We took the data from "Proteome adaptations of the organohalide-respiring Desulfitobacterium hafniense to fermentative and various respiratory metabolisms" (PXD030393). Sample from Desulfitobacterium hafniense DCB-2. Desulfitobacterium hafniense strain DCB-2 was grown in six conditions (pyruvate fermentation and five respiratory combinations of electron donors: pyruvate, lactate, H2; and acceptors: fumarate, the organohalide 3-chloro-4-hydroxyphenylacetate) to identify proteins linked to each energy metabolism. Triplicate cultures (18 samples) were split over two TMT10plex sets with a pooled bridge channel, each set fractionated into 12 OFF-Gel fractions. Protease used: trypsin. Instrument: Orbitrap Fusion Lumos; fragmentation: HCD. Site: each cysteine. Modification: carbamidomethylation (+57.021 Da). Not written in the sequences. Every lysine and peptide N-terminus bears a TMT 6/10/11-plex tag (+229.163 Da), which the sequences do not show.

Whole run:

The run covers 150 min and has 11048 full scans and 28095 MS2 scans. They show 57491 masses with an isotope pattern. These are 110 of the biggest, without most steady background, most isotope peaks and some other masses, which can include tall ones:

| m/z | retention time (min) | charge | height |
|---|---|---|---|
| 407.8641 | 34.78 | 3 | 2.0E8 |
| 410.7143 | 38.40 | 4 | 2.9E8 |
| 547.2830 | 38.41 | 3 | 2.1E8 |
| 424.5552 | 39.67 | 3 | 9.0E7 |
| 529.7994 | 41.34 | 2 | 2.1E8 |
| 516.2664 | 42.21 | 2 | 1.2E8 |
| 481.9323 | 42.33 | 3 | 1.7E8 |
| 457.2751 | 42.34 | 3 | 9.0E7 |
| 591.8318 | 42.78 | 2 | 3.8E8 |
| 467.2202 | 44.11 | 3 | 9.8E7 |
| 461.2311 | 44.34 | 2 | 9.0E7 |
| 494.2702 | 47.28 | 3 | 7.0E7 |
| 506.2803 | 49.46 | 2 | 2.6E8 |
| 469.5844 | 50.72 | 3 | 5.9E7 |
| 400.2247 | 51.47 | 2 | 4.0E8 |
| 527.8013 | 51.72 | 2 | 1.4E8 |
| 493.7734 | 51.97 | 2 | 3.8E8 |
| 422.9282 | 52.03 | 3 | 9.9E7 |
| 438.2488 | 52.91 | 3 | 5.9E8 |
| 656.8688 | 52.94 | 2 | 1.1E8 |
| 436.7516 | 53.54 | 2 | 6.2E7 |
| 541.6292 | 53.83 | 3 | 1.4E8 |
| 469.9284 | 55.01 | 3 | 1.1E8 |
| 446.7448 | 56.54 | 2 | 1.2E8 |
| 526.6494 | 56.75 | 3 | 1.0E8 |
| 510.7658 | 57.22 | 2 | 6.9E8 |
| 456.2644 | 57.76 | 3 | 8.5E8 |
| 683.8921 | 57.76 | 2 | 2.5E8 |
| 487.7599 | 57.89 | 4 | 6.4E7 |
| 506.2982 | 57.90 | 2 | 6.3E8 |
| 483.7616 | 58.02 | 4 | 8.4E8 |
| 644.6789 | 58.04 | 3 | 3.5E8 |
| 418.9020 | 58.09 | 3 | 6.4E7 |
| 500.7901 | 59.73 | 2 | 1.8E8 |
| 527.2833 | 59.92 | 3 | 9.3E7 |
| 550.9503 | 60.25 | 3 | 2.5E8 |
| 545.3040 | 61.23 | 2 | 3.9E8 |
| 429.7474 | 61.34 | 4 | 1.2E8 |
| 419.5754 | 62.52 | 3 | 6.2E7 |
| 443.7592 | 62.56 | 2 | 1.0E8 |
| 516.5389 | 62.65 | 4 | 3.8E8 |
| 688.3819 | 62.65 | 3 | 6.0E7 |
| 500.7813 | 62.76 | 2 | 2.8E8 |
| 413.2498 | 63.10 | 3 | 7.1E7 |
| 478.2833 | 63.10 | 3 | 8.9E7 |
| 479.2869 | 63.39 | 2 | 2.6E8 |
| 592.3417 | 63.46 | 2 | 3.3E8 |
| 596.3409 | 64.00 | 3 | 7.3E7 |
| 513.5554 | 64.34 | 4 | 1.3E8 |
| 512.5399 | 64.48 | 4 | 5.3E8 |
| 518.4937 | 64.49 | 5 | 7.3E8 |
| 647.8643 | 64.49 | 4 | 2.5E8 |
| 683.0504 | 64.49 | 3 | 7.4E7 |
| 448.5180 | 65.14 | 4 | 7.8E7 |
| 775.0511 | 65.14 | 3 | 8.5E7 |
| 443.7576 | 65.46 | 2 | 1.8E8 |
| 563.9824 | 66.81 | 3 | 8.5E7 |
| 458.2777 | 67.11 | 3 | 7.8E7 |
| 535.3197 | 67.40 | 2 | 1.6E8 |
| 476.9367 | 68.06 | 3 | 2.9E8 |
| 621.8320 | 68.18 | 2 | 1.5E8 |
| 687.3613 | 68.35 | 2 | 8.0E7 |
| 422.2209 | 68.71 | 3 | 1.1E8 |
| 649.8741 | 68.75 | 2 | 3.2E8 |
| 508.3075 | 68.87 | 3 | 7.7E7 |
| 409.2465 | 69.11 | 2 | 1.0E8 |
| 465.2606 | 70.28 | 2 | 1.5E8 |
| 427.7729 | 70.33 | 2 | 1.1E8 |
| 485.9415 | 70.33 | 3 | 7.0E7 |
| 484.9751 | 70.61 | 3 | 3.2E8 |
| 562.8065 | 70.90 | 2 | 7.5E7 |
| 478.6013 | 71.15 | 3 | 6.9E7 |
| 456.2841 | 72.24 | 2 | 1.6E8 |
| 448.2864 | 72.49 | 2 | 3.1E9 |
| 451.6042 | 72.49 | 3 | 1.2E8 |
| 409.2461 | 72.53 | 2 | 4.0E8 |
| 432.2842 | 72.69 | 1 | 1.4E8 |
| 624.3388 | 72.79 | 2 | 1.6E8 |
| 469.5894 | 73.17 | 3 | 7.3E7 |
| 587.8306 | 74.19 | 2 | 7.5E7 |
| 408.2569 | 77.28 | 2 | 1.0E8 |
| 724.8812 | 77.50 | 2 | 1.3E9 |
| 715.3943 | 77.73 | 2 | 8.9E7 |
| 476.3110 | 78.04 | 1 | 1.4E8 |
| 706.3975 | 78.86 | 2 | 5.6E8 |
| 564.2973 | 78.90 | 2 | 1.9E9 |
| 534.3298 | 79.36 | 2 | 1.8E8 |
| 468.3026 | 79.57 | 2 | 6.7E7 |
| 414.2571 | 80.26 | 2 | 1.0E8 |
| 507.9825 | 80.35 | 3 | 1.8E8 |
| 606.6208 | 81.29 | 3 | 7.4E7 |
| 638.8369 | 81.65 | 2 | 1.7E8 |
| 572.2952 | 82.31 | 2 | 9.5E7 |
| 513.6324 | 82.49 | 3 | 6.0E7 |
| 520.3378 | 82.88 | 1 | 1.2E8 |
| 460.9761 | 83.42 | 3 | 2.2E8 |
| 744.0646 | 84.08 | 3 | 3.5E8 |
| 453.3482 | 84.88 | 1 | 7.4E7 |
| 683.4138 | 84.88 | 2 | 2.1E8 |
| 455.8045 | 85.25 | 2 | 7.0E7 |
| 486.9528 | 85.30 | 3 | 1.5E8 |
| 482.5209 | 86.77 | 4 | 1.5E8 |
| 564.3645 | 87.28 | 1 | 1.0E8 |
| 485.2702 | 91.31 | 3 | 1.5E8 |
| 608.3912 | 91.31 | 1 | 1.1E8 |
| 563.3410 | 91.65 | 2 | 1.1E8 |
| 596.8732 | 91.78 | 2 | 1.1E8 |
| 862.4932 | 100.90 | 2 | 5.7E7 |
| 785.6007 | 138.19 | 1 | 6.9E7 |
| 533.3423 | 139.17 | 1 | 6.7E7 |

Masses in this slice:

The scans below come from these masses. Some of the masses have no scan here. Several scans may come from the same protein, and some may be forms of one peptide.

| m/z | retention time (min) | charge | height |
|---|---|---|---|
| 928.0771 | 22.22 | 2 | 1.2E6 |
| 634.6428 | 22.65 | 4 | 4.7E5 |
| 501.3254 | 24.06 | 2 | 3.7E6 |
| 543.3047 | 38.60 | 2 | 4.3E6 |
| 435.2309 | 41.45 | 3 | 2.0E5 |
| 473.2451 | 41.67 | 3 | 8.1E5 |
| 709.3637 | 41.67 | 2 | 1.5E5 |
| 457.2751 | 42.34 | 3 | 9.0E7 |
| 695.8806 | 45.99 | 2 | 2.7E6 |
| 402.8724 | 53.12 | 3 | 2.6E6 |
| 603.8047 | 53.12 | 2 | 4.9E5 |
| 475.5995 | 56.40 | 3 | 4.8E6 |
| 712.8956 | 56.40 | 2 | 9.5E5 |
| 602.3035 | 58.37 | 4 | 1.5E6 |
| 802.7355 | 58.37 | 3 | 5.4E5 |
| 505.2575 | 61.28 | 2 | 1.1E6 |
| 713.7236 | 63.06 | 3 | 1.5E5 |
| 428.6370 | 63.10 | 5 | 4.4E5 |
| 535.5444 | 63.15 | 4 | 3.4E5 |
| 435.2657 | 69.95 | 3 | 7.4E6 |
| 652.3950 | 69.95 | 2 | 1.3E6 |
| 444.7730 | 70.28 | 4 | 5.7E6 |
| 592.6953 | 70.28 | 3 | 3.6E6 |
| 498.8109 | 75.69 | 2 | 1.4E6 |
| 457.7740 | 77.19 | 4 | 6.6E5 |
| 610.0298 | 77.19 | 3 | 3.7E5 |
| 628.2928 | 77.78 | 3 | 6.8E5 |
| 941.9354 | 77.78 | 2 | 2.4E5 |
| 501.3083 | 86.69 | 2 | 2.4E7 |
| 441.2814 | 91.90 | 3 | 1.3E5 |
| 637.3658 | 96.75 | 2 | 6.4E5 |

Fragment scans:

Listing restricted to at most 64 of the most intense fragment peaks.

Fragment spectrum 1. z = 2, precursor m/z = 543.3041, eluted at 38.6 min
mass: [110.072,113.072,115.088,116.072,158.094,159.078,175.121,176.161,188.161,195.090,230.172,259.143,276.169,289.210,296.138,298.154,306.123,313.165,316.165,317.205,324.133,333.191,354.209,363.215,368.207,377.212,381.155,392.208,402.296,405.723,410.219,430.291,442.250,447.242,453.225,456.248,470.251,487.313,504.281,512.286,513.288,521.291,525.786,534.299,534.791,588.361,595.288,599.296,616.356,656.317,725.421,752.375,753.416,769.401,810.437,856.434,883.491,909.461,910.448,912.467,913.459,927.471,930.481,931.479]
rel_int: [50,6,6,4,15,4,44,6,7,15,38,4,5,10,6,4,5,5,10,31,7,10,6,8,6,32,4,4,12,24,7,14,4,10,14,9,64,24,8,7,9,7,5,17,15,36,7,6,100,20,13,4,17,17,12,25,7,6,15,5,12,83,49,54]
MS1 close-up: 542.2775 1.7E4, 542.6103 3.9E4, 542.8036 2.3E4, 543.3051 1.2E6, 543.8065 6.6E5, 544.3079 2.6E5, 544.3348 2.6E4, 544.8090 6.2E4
Matched peaks:
175.12,y1 +R
276.17,y2 +T
333.19,y3 +G
470.25,y4 +H
599.30,y5 +E
656.32,y6 +G
769.40,y7 +I
317.21,b1 +S
430.29,b2 +I
487.31,b3 +G
616.36,b4 +E
753.42,b5 +H
377.21,b5++
810.44,b6 +G
405.72,b6++
456.25,b7++ +T
158.09,y1-NH3
259.14,y2-NH3
316.17,y3-NH3
453.23,y4-NH3
752.38,y7-NH3
368.21,b5-H2O++
447.24,b7-H2O++
289.21,a1
402.30,a2
588.36,a4
725.42,a5
534.30,precursor-H2O++
534.79,precursor-NH3++
159.08,int GT
195.09,int HG
296.14,int HGT
306.12,int GEH-H2O
324.13,int GEH
381.16,int GEHG
110.07,immonium H
230.17,whole tag
Peptide: SIGEHGTR [0.99]
From: Selenocysteine-specific elongation factor (Dhaf_4266, B8FUK1)

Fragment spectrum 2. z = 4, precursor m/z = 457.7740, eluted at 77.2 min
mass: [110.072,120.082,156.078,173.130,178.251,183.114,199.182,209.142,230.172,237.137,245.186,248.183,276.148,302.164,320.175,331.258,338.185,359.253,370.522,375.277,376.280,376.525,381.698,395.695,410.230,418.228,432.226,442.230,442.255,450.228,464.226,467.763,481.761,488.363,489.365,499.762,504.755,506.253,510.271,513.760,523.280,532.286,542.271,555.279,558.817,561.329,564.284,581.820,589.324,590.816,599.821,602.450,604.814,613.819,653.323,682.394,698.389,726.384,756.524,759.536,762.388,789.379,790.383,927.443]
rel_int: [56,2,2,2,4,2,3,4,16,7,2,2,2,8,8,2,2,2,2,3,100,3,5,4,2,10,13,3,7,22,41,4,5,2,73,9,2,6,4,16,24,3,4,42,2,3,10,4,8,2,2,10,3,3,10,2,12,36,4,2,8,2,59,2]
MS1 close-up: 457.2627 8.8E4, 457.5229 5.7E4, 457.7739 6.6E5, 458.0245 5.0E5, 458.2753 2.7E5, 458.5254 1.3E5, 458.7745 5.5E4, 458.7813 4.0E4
Matched peaks:
376.28,y1 +K
489.37,y2 +L
245.19,y2++
602.45,y3 +L
506.25,b2 +M[Oxidation]E
653.32,b3 +F
790.38,b4 +H
395.70,b4++
927.44,b5 +H
464.23,b5++
513.76,b6++ +V
564.28,b7++ +T
376.53,b7+++
613.82,b8++ +V
359.25,y1-NH3
442.26,b2-CH4SO
589.32,b3-CH4SO
726.38,b4-CH4SO
504.76,b6-H2O++
555.28,b7-H2O++
604.81,b8-H2O++
762.39,a4
209.14,int HV-CO
237.14,int HV
320.18,int HVT-H2O
338.19,int HVT
110.07,immonium H
120.08,immonium F
230.17,whole tag
Peptide: M[Oxidation]EFHHVTVLLK [0.99]
From: Ribosomal RNA small subunit methyltransferase H (rsmH, B8FT64)

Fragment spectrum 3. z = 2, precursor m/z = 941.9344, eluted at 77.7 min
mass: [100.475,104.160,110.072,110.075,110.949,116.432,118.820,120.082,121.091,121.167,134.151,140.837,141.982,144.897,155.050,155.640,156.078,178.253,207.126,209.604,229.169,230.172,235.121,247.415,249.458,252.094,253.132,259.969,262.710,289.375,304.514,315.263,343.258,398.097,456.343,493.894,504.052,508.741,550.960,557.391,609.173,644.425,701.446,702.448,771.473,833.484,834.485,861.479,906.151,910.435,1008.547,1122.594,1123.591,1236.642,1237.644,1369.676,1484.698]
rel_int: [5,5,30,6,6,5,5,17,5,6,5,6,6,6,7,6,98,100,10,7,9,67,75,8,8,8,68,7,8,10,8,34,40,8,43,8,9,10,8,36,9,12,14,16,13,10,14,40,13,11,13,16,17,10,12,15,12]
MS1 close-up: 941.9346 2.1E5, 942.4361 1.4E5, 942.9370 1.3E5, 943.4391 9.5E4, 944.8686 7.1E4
Matched peaks:
156.08,y1 +H
253.13,y2 +P
343.26,b1 +I
456.34,b2 +I
557.39,b3 +T
644.43,b4 +S
701.45,b5 +G
861.48,b6 +C
1008.55,b7 +F
1122.59,b8 +N
1236.64,b9 +N
235.12,y2-H2O
315.26,a1
833.48,a6
110.07,immonium H
120.08,immonium F
230.17,whole tag
1123.59,b8 isotope
1237.64,b9 isotope
Peptide: IITSGCFNNCSM[Oxidation]PH [0.99]
From: Nitrite and sulphite reductase 4Fe-4S region (Dhaf_0868, B8FX45)

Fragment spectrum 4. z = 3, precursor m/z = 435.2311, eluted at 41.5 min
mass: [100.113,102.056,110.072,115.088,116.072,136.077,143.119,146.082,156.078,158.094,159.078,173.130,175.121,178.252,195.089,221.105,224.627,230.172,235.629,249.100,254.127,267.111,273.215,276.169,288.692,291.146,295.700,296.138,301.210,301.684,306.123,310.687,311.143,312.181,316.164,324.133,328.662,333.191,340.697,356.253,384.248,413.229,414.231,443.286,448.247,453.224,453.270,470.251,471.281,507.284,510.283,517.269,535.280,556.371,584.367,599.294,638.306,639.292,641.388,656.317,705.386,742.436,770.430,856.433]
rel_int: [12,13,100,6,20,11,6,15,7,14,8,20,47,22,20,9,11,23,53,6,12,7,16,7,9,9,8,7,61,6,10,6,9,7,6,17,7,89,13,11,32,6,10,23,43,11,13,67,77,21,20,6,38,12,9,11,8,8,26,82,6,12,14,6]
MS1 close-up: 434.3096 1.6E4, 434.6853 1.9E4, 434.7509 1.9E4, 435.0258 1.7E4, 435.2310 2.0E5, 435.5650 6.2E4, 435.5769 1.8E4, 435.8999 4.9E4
Against scan 1, the neutral mass is about 218.08 Da heavier. Recurring here: that scan's y1, y2, y3, y4, y5 and y6. Shifted by that mass: that scan's b1 to 535.28 (b3 here), b3 to 705.39 (b5 here).
Matched peaks:
175.12,y1 +R
276.17,y2 +T
333.19,y3 +G
470.25,y4 +H
235.63,y4++
599.29,y5 +E
656.32,y6 +G
328.66,y6++
856.43,y8 +SI
301.21,b1 +A
448.25,b2 +M[Oxidation]
535.28,b3 +S
705.39,b5 +IG
158.09,y1-NH3
316.16,y3-NH3
453.22,y4-NH3
291.15,y5-H2O++
638.31,y6-H2O
639.29,y6-NH3
384.25,b2-CH4SO
471.28,b3-CH4SO
517.27,b3-H2O
584.37,b4-CH4SO
641.39,b5-CH4SO
770.43,b6-CH4SO
273.22,a1
507.28,a3
159.08,int GT
195.09,int HG
249.10,int EH-H2O
267.11,int EH
296.14,int HGT
306.12,int GEH-H2O
324.13,int GEH
102.06,immonium E
110.07,immonium H
230.17,whole tag
Peptide: AM[Oxidation]SIGEHGTR [0.99]
From: Selenocysteine-specific elongation factor (Dhaf_4266, B8FUK1)

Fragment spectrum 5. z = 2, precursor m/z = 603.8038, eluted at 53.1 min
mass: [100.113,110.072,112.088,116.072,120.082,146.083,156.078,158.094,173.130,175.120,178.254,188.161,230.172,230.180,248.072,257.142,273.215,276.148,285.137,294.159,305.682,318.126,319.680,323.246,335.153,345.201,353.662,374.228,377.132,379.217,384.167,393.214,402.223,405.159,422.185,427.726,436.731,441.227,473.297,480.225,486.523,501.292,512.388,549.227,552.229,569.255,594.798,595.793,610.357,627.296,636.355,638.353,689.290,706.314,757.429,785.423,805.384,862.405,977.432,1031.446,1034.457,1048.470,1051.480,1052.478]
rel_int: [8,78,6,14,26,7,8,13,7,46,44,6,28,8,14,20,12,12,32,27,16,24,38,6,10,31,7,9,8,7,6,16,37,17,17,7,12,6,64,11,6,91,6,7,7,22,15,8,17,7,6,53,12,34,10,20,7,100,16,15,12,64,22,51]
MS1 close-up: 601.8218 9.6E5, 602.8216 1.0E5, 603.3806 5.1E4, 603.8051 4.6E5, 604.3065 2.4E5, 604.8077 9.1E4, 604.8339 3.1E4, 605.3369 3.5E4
Matched peaks:
175.12,y1 +R
335.15,y2 +C
422.19,y3 +S
569.26,y4 +F
706.31,y5 +H
353.66,y5++
805.38,y6 +V
862.41,y7 +G
345.20,b1 +D
402.22,b2 +G
501.29,b3 +V
638.35,b4 +H
319.68,b4++
785.42,b5 +F
393.21,b5++
436.73,b6++ +S
158.09,y1-NH3
318.13,y2-NH3
405.16,y3-NH3
552.23,y4-NH3
689.29,y5-NH3
427.73,b6-H2O++
374.23,a2
473.30,a3
610.36,a4
757.43,a5
594.80,precursor-H2O++
248.07,int SC
257.14,int HF-CO
285.14,int HF
294.16,int GVH
441.23,int GVHF
110.07,immonium H
112.09,immonium R-NH3
120.08,immonium F
230.17,whole tag
Peptide: DGVHFSCR [0.99]
From: Nitrite and sulphite reductase 4Fe-4S region (Dhaf_0868, B8FX45)

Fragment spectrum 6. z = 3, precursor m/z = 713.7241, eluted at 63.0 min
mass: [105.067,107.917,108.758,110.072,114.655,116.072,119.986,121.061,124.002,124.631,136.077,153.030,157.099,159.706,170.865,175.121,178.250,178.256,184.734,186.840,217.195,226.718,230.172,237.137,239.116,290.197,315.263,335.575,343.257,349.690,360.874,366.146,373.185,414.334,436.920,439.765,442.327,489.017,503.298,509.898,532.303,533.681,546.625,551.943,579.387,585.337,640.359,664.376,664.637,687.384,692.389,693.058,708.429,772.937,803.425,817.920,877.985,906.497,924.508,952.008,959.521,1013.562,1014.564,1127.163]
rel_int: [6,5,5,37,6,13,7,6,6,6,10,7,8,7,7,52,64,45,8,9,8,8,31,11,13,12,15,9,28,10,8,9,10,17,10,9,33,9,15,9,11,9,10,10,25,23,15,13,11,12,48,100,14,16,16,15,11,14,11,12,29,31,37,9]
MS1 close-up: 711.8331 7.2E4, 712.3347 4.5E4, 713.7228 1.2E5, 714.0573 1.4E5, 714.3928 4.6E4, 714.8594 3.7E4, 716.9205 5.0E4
Matched peaks:
175.12,y1 +R
503.30,y4 +LSQ
640.36,y5 +H
803.43,y6 +Y
1013.56,y8 +PL
585.34,y9++ +R
343.26,b1 +L
442.33,b2 +V
579.39,b3 +H
290.20,b3++
708.43,b4 +E
373.19,y3-NH3
906.50,b6-CH4SO
315.26,a1
414.33,a2
692.39,precursor-CH4SO+++
110.07,immonium H
136.08,immonium Y
230.17,whole tag
1014.56,y8 isotope
Peptide: LVHEM[Oxidation]DRPLYHLSQR [0.99]
From: UPF0182 protein DSY1630 (DSY1630, Q24X23)

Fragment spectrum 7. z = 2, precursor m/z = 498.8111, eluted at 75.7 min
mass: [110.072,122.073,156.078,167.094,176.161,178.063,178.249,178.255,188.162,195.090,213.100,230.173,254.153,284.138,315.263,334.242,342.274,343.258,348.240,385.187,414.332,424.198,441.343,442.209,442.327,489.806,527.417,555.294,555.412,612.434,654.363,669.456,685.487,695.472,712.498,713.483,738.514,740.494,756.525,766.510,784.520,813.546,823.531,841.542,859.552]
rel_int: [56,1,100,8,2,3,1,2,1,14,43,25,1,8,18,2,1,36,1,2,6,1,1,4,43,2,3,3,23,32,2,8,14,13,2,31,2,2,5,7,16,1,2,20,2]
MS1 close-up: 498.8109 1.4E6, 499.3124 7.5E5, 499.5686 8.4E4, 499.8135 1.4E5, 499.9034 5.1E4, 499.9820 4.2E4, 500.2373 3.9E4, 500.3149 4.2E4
Matched peaks:
156.08,y1 +H
213.10,y2 +G
284.14,y3 +A
385.19,y4 +T
442.21,y5 +G
555.29,y6 +L
654.36,y7 +V
343.26,b1 +I
442.33,b2 +V
555.41,b3 +L
612.43,b4 +G
713.48,b5 +T
784.52,b6 +A
841.54,b7 +G
195.09,y2-H2O
424.20,y5-H2O
695.47,b5-H2O
766.51,b6-H2O
823.53,b7-H2O
315.26,a1
414.33,a2
527.42,a3
685.49,a5
756.53,a6
813.55,a7
489.81,precursor-H2O++
110.07,immonium H
230.17,whole tag
Peptide: IVLGTAGH [0.99]
From: Selenocysteine-specific elongation factor (Dhaf_4266, B8FUK1)

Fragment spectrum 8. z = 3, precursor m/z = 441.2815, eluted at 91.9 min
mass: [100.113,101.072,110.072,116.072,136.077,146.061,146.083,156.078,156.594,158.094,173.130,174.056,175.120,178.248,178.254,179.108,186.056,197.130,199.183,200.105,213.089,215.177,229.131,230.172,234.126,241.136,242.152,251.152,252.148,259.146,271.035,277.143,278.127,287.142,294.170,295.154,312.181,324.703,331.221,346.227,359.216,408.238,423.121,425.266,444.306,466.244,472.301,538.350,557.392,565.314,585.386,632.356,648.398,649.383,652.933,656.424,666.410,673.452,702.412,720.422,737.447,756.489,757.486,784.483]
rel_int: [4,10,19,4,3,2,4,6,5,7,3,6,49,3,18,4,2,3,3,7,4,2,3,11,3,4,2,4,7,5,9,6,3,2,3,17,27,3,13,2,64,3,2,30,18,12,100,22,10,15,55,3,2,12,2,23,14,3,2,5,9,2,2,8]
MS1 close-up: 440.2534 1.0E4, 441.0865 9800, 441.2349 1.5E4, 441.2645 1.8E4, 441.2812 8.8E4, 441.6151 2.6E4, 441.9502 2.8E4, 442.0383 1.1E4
Matched peaks:
175.12,y1 +R
312.18,y2 +H
156.59,y2++
425.27,y3 +I
538.35,y4 +L
666.41,y5 +Q
737.45,y6 +A
359.22,b1 +E
472.30,b2 +L
585.39,b3 +I
656.42,b4 +A
784.48,b5 +Q
158.09,y1-NH3
294.17,y2-H2O
295.15,y2-NH3
408.24,y3-NH3
649.38,y5-NH3
720.42,y6-NH3
331.22,a1
444.31,a2
557.39,a3
756.49,a5
200.11,int AQ
242.15,int QL
251.15,int IH
101.07,immonium Q
110.07,immonium H
230.17,whole tag
Peptide: ELIAQLIHR [0.99]
From: HTH-type transcriptional regulatory protein TyrR (Dhaf_4639, B8FXN8)

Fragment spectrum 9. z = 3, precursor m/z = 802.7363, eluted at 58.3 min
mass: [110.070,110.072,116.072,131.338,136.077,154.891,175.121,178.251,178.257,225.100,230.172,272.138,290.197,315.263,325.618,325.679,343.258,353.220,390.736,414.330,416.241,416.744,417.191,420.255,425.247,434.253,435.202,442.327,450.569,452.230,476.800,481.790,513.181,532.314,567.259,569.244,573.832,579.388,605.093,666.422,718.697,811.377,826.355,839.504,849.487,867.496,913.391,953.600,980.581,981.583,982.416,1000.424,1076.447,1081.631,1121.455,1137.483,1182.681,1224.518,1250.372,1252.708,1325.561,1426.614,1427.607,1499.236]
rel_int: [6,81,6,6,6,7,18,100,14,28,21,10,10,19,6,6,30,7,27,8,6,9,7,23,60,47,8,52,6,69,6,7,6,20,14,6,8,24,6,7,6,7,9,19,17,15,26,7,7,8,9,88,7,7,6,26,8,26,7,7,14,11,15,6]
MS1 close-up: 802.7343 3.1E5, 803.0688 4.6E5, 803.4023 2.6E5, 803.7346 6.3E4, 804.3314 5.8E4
Matched peaks:
175.12,y1 +R
452.23,y3 +YN
567.26,y4 +D
826.36,y6 +CV
913.39,y7 +S
1000.42,y8 +S
1137.48,y9 +H
569.24,y9++
1224.52,y10 +S
1325.56,y11 +T
1426.61,y12 +T
343.26,b1 +L
442.33,b2 +V
579.39,b3 +H
290.20,b3++
666.42,b4 +S
390.74,b6++ +GG
867.50,b7 +S
434.25,b7++
980.58,b8 +I
1081.63,b9 +T
1182.68,b10 +T
272.14,y2-NH3
435.20,y3-NH3
982.42,y8-H2O
353.22,b5-H2O++
849.49,b7-H2O
425.25,b7-H2O++
481.79,b8-H2O++
532.31,b9-H2O++
315.26,a1
414.33,a2
839.50,a7
225.10,int HS
110.07,immonium H
136.08,immonium Y
230.17,whole tag
1427.61,y12 isotope
Peptide: LVHSGGSITTSHSSCVDYNR [0.99]
From: Aspartyl/glutamyl-tRNA(Asn/Gln) amidotransferase subunit B (gatB, B8FXM2)

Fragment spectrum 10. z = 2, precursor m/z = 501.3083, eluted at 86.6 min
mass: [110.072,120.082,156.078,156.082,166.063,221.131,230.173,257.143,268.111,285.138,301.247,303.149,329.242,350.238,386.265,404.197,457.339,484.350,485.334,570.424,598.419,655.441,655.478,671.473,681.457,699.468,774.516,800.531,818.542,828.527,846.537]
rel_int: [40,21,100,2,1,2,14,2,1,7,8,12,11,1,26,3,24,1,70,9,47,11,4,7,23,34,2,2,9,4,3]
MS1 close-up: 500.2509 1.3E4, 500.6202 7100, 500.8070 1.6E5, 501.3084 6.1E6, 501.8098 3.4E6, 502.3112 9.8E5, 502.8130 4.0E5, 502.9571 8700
Matched peaks:
156.08,y1 +H
303.15,y2 +F
404.20,y3 +T
329.24,b1 +V
386.27,b2 +G
485.33,b3 +V
598.42,b4 +I
699.47,b5 +T
846.54,b6 +F
285.14,y2-H2O
681.46,b5-H2O
828.53,b6-H2O
301.25,a1
457.34,a3
570.42,a4
671.47,a5
818.54,a6
110.07,immonium H
120.08,immonium F
230.17,whole tag
Peptide: VGVITFH [0.99]
From: Ribosomal RNA small subunit methyltransferase H (rsmH, B8FT64)

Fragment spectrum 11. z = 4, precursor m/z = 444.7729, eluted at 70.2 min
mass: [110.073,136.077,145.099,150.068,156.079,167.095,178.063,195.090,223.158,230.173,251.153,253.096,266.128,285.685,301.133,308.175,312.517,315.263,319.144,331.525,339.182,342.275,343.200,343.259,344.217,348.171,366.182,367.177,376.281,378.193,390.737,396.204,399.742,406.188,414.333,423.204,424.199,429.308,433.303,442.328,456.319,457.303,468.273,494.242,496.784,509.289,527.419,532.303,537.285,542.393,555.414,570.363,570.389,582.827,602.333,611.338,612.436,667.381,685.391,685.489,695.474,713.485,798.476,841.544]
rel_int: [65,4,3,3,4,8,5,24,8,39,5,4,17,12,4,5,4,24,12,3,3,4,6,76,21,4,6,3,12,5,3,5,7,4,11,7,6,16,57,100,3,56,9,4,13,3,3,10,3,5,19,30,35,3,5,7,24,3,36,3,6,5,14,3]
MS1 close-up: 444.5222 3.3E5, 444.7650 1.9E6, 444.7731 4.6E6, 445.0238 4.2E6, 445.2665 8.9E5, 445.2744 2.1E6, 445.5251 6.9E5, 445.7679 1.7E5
Compared with scan 7, the neutral mass is about 779.45 Da heavier. Shared peaks include that scan's b1, b2, b3, b4, b5 and b7.
Matched peaks:
376.28,y1 +K
433.30,y2 +G
570.36,y3 +H
285.69,y3++
685.39,y4 +D
343.20,y4++
798.48,y5 +I
399.74,y5++
468.27,y6++ +H
312.52,y6+++
496.78,y7++ +G
331.53,y7+++
532.30,y8++ +A
582.83,y9++ +T
611.34,y10++ +G
343.26,b1 +I
442.33,b2 +V
555.41,b3 +L
612.44,b4 +G
713.49,b5 +T
841.54,b7 +AG
667.38,y4-H2O
390.74,y5-H2O++
602.33,y10-H2O++
695.47,b5-H2O
315.26,a1
414.33,a2
527.42,a3
685.49,a5
167.10,int GH-CO
195.09,int GH
223.16,int HI-CO
251.15,int HI
253.10,int DH
266.13,int AGH
308.18,int GHI
366.18,int HID
367.18,int TAGH
423.20,int GHID
110.07,immonium H
230.17,whole tag
Peptide: IVLGTAGHIDHGK [0.99]
From: Selenocysteine-specific elongation factor (Dhaf_4266, B8FUK1)

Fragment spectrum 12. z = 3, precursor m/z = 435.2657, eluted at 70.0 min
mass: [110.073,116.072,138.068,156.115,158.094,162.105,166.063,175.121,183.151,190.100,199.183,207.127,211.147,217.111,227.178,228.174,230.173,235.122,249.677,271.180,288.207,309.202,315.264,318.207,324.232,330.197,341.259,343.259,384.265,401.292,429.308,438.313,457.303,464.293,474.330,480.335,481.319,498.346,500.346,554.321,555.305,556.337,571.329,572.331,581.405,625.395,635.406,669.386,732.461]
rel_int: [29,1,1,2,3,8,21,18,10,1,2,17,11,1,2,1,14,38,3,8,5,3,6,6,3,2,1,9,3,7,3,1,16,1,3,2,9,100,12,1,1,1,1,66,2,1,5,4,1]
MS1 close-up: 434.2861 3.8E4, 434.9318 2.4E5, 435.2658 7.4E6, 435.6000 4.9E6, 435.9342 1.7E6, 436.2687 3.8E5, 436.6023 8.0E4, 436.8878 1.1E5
Matched peaks:
175.12,y1 +R
288.21,y2 +L
401.29,y3 +L
498.35,y4 +P
249.68,y4++
635.41,y5 +H
318.21,y5++
732.46,y6 +P
343.26,b1 +L
457.30,b2 +N
572.33,b3 +D
669.39,b4 +P
158.09,y1-NH3
271.18,y2-NH3
384.27,y3-NH3
480.34,y4-H2O
481.32,y4-NH3
554.32,b3-H2O
555.31,b3-NH3
556.34,b8-H2O++
315.26,a1
429.31,a2
183.15,int PL-CO
199.18,int LL-CO
207.13,int PH-CO
211.15,int PL
227.18,int LL
235.12,int PH
324.23,int PLL
110.07,immonium H
230.17,whole tag
Peptide: LNDPHPLLR [0.99]
From: UPF0182 protein DSY1630 (DSY1630, Q24X23)

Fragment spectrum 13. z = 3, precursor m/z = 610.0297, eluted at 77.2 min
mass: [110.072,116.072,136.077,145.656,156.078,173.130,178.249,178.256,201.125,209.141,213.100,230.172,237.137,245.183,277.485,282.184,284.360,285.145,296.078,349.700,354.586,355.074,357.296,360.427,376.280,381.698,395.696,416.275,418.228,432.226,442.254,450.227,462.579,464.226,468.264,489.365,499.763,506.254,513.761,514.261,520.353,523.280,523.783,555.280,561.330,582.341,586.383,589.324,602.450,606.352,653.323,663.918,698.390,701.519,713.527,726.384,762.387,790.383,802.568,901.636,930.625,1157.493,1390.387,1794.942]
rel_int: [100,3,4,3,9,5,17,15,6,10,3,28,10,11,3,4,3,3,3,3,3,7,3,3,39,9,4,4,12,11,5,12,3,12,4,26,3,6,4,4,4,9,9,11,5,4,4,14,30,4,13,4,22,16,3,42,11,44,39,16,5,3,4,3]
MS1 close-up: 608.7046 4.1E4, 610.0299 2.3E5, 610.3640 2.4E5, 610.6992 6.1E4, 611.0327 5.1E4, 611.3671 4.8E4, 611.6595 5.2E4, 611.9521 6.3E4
Same neutral mass as scan 2, in a different charge state and at about the same time. Recurring here: scan 2's b4, b4++, b5++, b6++, y1, y2, y2++ and y3.
Matched peaks:
376.28,y1 +K
489.37,y2 +L
245.18,y2++
602.45,y3 +L
701.52,y4 +V
802.57,y5 +T
901.64,y6 +V
506.25,b2 +M[Oxidation]E
653.32,b3 +F
790.38,b4 +H
395.70,b4++
464.23,b5++ +H
513.76,b6++ +V
442.25,b2-CH4SO
589.32,b3-CH4SO
726.38,b4-CH4SO
555.28,b7-H2O++
762.39,a4
173.13,int VT-CO
201.13,int VT
209.14,int HV-CO
237.14,int HV
110.07,immonium H
230.17,whole tag
514.26,b6++ isotope
Peptide: M[Oxidation]EFHHVTVLLK [0.99]
From: Ribosomal RNA small subunit methyltransferase H (rsmH, B8FT64)

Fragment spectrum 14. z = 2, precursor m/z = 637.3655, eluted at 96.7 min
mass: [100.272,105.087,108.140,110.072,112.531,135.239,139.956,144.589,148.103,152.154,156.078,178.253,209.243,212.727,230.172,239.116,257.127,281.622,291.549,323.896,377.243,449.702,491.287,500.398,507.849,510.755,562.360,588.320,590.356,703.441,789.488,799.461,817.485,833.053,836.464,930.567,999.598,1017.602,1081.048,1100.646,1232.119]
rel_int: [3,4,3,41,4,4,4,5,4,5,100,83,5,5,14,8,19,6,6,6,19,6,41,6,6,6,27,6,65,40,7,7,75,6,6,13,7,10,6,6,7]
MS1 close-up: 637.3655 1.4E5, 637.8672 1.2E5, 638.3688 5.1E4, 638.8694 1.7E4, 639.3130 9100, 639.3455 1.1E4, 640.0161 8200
Matched peaks:
156.08,y1 +H
257.13,y2 +T
377.24,b1 +F
491.29,b2 +N
590.36,b3 +V
703.44,b4 +L
817.49,b5 +N
930.57,b6 +I
1017.60,b7 +S
239.12,y2-H2O
999.60,b7-H2O
1100.65,b8-H2O
562.36,a3
789.49,a5
110.07,immonium H
230.17,whole tag
Peptide: FNVLNISTH [0.99]
From: CDP-diacylglycerol--serine O-phosphatidyltransferase (Dhaf_3028, B8FZZ0)

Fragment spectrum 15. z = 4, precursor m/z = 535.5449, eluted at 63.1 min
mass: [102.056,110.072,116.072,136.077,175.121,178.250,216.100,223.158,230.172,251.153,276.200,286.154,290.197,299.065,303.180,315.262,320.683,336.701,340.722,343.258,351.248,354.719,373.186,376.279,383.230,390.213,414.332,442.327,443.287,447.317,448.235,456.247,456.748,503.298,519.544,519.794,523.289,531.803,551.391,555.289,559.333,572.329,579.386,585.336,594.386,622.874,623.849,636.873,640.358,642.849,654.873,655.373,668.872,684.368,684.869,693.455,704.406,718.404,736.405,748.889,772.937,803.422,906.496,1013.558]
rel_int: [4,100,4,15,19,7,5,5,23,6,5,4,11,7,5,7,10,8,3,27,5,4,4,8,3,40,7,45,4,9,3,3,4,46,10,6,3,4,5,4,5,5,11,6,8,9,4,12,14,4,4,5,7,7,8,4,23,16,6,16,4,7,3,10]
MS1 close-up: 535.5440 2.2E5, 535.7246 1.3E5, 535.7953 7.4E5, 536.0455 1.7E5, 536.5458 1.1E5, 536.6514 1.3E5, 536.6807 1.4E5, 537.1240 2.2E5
The same neutral mass as scan 6, at another charge and at about the same time. Recurring here: that scan's b3, b3++, y1, y4, y5, y6, y8 and y9++.
Matched peaks:
175.12,y1 +R
303.18,y2 +Q
390.21,y3 +S
503.30,y4 +L
640.36,y5 +H
320.68,y5++
803.42,y6 +Y
1013.56,y8 +PL
585.34,y9++ +R
642.85,y10++ +D
343.26,b1 +L
442.33,b2 +V
579.39,b3 +H
290.20,b3++
354.72,b4++ +E
668.87,b9++
286.15,y2-NH3
373.19,y3-NH3
906.50,b6-CH4SO
555.29,b7-NH3++
315.26,a1
414.33,a2
551.39,a3
519.54,precursor-CH4SO++++
216.10,int SQ
223.16,int HL-CO
251.15,int HL
102.06,immonium E
110.07,immonium H
136.08,immonium Y
230.17,whole tag
519.79,precursor-CH4SO++++ isotope
Peptide: LVHEM[Oxidation]DRPLYHLSQR [0.99]
From: UPF0182 protein DSY1630 (DSY1630, Q24X23)

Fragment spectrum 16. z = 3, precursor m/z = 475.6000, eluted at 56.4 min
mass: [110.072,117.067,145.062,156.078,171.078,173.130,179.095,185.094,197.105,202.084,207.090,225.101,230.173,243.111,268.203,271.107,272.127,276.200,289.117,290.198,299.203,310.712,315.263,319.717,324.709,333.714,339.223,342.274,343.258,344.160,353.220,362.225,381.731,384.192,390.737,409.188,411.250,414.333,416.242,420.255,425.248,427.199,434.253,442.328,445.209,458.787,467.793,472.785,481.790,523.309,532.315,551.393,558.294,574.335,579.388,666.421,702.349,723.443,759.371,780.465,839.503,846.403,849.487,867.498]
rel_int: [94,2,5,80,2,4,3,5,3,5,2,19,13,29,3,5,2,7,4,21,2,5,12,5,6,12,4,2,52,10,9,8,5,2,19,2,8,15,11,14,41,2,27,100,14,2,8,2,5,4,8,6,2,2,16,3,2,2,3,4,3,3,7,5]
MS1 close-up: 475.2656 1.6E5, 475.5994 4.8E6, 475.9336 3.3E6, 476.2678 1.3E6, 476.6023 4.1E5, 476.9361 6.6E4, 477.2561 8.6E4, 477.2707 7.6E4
Against scan 9, this peptide measures about 981.41 Da lighter. The peaks in common include that scan's b1, b2, b3, b3++, b4, b6++, b7 and b7++. Shifted by that mass: that scan's y9 to 156.08 (y1 here), y10 to 243.11 (y2 here), y11 to 344.16 (y3 here), y12 to 445.21 (y4 here).
Matched peaks:
156.08,y1 +H
243.11,y2 +S
344.16,y3 +T
445.21,y4 +T
558.29,y5 +I
702.35,y7 +GS
759.37,y8 +G
846.40,y9 +S
343.26,b1 +L
442.33,b2 +V
579.39,b3 +H
290.20,b3++
666.42,b4 +S
333.71,b4++
723.44,b5 +G
362.23,b5++
780.47,b6 +G
390.74,b6++
867.50,b7 +S
434.25,b7++
225.10,y2-H2O
427.20,y4-H2O
324.71,b4-H2O++
353.22,b5-H2O++
381.73,b6-H2O++
849.49,b7-H2O
425.25,b7-H2O++
481.79,b8-H2O++
532.32,b9-H2O++
315.26,a1
414.33,a2
551.39,a3
839.50,a7
117.07,int SG-CO
145.06,int SG
202.08,int SGG
289.12,int SGGS
110.07,immonium H
230.17,whole tag
Peptide: LVHSGGSITTSH [0.99]
From: Aspartyl/glutamyl-tRNA(Asn/Gln) amidotransferase subunit B (gatB, B8FXM2)

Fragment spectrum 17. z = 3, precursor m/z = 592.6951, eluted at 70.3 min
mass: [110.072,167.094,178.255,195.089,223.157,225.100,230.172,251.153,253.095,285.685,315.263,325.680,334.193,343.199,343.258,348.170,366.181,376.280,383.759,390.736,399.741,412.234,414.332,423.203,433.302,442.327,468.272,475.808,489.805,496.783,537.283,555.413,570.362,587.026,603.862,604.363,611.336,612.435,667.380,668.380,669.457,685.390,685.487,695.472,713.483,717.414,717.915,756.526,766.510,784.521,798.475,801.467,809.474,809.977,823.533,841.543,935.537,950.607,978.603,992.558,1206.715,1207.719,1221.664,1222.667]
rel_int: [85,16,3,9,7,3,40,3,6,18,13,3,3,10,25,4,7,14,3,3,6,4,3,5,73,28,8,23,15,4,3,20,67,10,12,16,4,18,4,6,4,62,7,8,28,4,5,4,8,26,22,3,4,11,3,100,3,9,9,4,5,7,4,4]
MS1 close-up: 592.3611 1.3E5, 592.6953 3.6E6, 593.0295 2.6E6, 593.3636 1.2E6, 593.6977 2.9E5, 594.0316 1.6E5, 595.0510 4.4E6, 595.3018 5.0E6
Same neutral mass as scan 11, at another charge and at about the same time. The peaks in common include scan 11's y3++, y4, y4++, y5, y5++, y6++, y7++ and y10++.
Matched peaks:
376.28,y1 +K
433.30,y2 +G
570.36,y3 +H
285.69,y3++
685.39,y4 +D
343.20,y4++
798.48,y5 +I
399.74,y5++
935.54,y6 +H
468.27,y6++
992.56,y7 +G
496.78,y7++
1221.66,y10 +GTA
611.34,y10++
717.41,y12++ +VL
343.26,b1 +I
442.33,b2 +V
555.41,b3 +L
612.44,b4 +G
713.48,b5 +T
784.52,b6 +A
841.54,b7 +G
978.60,b8 +H
489.81,b8++
1206.72,b10 +ID
603.86,b10++
667.38,y4-H2O
334.19,y4-H2O++
390.74,y5-H2O++
695.47,b5-H2O
766.51,b6-H2O
823.53,b7-H2O
315.26,a1
414.33,a2
685.49,a5
756.53,a6
950.61,a8
167.09,int GH-CO
195.09,int GH
223.16,int HI-CO
225.10,int DH-CO
251.15,int HI
253.10,int DH
366.18,int HID
423.20,int GHID
110.07,immonium H
230.17,whole tag
604.36,b10++ isotope
717.92,y12++ isotope
1207.72,b10 isotope
1222.67,y10 isotope
Peptide: IVLGTAGHIDHGK [0.99]
From: Selenocysteine-specific elongation factor (Dhaf_4266, B8FUK1)

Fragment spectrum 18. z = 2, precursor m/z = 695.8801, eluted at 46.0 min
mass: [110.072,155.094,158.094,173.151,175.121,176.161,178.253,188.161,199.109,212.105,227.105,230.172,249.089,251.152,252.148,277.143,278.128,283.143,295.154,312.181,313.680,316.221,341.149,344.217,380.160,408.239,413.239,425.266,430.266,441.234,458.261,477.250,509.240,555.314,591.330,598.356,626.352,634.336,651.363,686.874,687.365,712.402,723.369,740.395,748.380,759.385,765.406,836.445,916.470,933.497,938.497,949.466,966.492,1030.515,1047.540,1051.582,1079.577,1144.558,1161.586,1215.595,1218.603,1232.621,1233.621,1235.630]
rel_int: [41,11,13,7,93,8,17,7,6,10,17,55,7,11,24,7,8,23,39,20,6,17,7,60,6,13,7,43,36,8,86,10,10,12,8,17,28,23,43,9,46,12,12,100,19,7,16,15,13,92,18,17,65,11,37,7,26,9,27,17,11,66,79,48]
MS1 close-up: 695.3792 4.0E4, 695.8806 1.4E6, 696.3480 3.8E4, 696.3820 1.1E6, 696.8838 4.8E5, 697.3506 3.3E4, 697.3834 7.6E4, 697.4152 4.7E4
Matched peaks: none
Peptide: no confident match

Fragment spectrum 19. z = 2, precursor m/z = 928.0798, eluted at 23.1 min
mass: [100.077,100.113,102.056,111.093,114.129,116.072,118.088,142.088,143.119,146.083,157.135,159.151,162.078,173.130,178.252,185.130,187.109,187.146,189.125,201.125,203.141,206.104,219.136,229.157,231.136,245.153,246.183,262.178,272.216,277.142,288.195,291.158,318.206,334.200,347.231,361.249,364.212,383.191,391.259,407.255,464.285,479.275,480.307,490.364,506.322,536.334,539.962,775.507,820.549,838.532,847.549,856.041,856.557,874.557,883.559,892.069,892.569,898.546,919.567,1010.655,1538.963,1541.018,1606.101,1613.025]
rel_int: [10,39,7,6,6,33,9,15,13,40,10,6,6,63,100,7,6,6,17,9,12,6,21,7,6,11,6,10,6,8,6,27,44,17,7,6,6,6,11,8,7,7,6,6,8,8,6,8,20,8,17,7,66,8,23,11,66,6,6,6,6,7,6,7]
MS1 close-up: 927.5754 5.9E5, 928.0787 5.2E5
Matched peaks: none
Peptide: not identified

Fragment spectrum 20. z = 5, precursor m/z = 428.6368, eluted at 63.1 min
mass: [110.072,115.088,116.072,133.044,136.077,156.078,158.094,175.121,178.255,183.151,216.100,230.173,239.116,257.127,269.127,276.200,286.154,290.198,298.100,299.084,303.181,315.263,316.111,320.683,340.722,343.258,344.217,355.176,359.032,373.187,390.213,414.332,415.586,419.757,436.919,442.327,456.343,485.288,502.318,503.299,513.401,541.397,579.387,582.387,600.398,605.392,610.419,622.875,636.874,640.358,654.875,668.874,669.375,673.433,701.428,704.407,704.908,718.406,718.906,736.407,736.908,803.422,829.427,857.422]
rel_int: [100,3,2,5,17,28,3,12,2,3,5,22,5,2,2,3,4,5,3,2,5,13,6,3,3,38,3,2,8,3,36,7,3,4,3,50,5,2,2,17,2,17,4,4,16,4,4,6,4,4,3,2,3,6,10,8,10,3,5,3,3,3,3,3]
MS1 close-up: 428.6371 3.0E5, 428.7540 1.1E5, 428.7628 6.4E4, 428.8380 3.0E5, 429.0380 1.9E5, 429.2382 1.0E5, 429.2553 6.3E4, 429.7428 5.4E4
Same neutral mass as scan 6, at another charge and at about the same time. The peaks in common include scan 6's b1, b2, b3, b3++, y1, y4, y5 and y6.
Matched peaks:
175.12,y1 +R
303.18,y2 +Q
390.21,y3 +S
503.30,y4 +L
640.36,y5 +H
320.68,y5++
803.42,y6 +Y
343.26,b1 +L
442.33,b2 +V
579.39,b3 +H
290.20,b3++
668.87,b9++
158.09,y1-NH3
286.15,y2-NH3
373.19,y3-NH3
485.29,y4-H2O
315.26,a1
414.33,a2
216.10,int SQ
110.07,immonium H
136.08,immonium Y
230.17,whole tag
669.38,b9++ isotope
Peptide: LVHEM[Oxidation]DRPLYHLSQR [0.99]
From: UPF0182 protein DSY1630 (DSY1630, Q24X23)

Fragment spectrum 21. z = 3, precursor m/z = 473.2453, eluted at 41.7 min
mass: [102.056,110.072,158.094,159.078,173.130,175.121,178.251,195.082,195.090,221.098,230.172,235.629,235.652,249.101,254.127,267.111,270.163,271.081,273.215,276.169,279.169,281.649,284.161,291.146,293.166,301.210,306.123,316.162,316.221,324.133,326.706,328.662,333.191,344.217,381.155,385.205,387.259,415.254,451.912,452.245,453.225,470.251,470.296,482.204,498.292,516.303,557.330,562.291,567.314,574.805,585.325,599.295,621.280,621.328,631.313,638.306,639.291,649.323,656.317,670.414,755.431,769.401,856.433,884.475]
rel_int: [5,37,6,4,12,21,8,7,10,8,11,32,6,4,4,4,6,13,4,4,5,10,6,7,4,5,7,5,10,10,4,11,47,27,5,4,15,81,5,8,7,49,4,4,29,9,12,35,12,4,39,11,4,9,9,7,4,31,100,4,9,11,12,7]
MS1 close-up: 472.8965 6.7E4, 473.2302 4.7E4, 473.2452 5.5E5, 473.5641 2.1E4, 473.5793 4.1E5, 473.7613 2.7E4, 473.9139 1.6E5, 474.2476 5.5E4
Relative to scan 4, this peptide measures about 114.04 Da heavier. Shared peaks include that scan's y2, y3, y4, y4++, y5, y6, y6++ and y8. Shifted by that mass: that scan's b1 to 415.25 (b2 here), b2 to 562.29 (b3 here), b3 to 649.32 (b4 here).
Matched peaks:
175.12,y1 +R
276.17,y2 +T
333.19,y3 +G
470.25,y4 +H
235.63,y4++
599.30,y5 +E
656.32,y6 +G
328.66,y6++
769.40,y7 +I
385.21,y7++
856.43,y8 +S
344.22,b1 +N
415.25,b2 +A
562.29,b3 +M[Oxidation]
649.32,b4 +S
158.09,y1-NH3
316.16,y3-NH3
452.25,y4-H2O
453.23,y4-NH3
291.15,y5-H2O++
638.31,y6-H2O
639.29,y6-NH3
498.29,b3-CH4SO
585.33,b4-CH4SO
631.31,b4-H2O
755.43,b6-CH4SO
884.48,b7-CH4SO
316.22,a1
387.26,a2
621.33,a4
451.91,precursor-CH4SO+++
159.08,int GT
195.09,int HG
249.10,int EH-H2O
267.11,int EH
306.12,int GEH-H2O
324.13,int GEH
381.16,int GEHG
102.06,immonium E
110.07,immonium H
230.17,whole tag
Peptide: NAM[Oxidation]SIGEHGTR [0.99]
From: Selenocysteine-specific elongation factor (Dhaf_4266, B8FUK1)

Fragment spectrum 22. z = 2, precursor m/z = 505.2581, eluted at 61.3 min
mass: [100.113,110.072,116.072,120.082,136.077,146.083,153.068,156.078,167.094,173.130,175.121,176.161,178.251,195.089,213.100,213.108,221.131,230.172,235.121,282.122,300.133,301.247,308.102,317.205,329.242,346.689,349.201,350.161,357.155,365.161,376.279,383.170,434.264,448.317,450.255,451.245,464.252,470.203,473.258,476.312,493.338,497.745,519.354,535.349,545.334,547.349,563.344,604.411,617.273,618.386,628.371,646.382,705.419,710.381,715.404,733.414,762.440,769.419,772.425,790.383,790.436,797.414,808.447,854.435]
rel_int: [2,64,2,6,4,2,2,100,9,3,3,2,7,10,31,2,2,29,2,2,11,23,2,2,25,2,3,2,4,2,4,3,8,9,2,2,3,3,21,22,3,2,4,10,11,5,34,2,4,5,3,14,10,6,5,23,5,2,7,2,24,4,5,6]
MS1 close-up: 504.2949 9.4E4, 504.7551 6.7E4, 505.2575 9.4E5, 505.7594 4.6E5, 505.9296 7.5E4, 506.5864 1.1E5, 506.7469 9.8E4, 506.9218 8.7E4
Matched peaks:
156.08,y1 +H
213.10,y2 +G
300.13,y3 +S
329.24,b1 +V
476.31,b2 +F
563.34,b3 +S
710.38,b4 +M[Oxidation]
797.41,b5 +S
854.44,b6 +G
195.09,y2-H2O
282.12,y3-H2O
383.17,y4-CH4SO
470.20,y5-CH4SO
617.27,y6-CH4SO
545.33,b3-H2O
646.38,b4-CH4SO
733.41,b5-CH4SO
790.44,b6-CH4SO
301.25,a1
448.32,a2
535.35,a3
769.42,a5
473.26,precursor-CH4SO++
110.07,immonium H
120.08,immonium F
230.17,whole tag
Peptide: VFSM[Oxidation]SGH [0.99]
From: Selenocysteine-specific elongation factor (Dhaf_4266, B8FUK1)

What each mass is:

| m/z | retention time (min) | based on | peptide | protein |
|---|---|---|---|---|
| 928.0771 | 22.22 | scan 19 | unknown | - |
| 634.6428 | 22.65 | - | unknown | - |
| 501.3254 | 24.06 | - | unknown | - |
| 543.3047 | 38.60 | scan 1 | SIGEHGTR | Selenocysteine-specific elongation factor (B8FUK1) |
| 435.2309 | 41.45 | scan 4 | AM[Oxidation]SIGEHGTR | Selenocysteine-specific elongation factor (B8FUK1) |
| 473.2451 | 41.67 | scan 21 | NAM[Oxidation]SIGEHGTR | Selenocysteine-specific elongation factor (B8FUK1) |
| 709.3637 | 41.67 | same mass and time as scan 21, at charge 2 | NAM[Oxidation]SIGEHGTR | Selenocysteine-specific elongation factor (B8FUK1) |
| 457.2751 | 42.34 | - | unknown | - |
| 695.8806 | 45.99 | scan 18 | unknown | - |
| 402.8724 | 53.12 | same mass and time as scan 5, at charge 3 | DGVHFSCR | Nitrite and sulphite reductase 4Fe-4S region (B8FX45) |
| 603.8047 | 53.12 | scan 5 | DGVHFSCR | Nitrite and sulphite reductase 4Fe-4S region (B8FX45) |
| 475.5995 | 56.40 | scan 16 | LVHSGGSITTSH | gatB |
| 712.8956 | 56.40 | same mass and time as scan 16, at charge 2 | LVHSGGSITTSH | gatB |
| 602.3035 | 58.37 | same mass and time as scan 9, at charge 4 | LVHSGGSITTSHSSCVDYNR | gatB |
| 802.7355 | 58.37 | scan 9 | LVHSGGSITTSHSSCVDYNR | gatB |
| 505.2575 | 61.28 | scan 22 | VFSM[Oxidation]SGH | Selenocysteine-specific elongation factor (B8FUK1) |
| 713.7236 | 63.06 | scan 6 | LVHEM[Oxidation]DRPLYHLSQR | DSY1630 |
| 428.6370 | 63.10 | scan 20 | LVHEM[Oxidation]DRPLYHLSQR | DSY1630 |
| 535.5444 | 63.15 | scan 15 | LVHEM[Oxidation]DRPLYHLSQR | DSY1630 |
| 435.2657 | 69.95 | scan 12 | LNDPHPLLR | DSY1630 |
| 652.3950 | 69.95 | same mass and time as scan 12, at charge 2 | LNDPHPLLR | DSY1630 |
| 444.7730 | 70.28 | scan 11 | IVLGTAGHIDHGK | Selenocysteine-specific elongation factor (B8FUK1) |
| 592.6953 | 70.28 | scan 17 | IVLGTAGHIDHGK | Selenocysteine-specific elongation factor (B8FUK1) |
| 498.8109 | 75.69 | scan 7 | IVLGTAGH | Selenocysteine-specific elongation factor (B8FUK1) |
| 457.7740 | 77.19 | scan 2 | M[Oxidation]EFHHVTVLLK | rsmH |
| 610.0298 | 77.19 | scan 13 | M[Oxidation]EFHHVTVLLK | rsmH |
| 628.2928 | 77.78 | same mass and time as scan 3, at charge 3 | IITSGCFNNCSM[Oxidation]PH | Nitrite and sulphite reductase 4Fe-4S region (B8FX45) |
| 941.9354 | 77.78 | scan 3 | IITSGCFNNCSM[Oxidation]PH | Nitrite and sulphite reductase 4Fe-4S region (B8FX45) |
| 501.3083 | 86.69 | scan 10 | VGVITFH | rsmH |
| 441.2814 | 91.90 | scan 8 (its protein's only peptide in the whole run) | ELIAQLIHR | HTH-type transcriptional regulatory protein TyrR (B8FXN8) (rests on one peptide) |
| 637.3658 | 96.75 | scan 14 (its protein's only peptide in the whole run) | FNVLNISTH | CDP-diacylglycerol--serine O-phosphatidyltransferase (B8FZZ0) (rests on one peptide) |

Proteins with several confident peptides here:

- Scans 1, 4, 7, 11, 17, 21 and 22: 6 peptides of Selenocysteine-specific elongation factor (Dhaf_4266, B8FUK1). These scans cover residues 4-16, 187-193 and 369-379 of its 634 residues.
- Scans 2, 10 and 13: 2 peptides of Ribosomal RNA small subunit methyltransferase H (rsmH, B8FT64). These scans cover residues 1-11 and 237-243 of its 310 residues.
- Scans 3 and 5: 2 peptides of Nitrite and sulphite reductase 4Fe-4S region (Dhaf_0868, B8FX45). These scans cover residues 141-148 and 259-272 of its 352 residues.
- Scans 6, 12, 15 and 20: 2 peptides of UPF0182 protein DSY1630 (DSY1630, Q24X23). These scans cover residues 88-102 and 366-374 of its 960 residues.
- Scans 9 and 16: 2 peptides of Aspartyl/glutamyl-tRNA(Asn/Gln) amidotransferase subunit B (gatB, B8FXM2). These scans cover residues 131-150 of its 481 residues.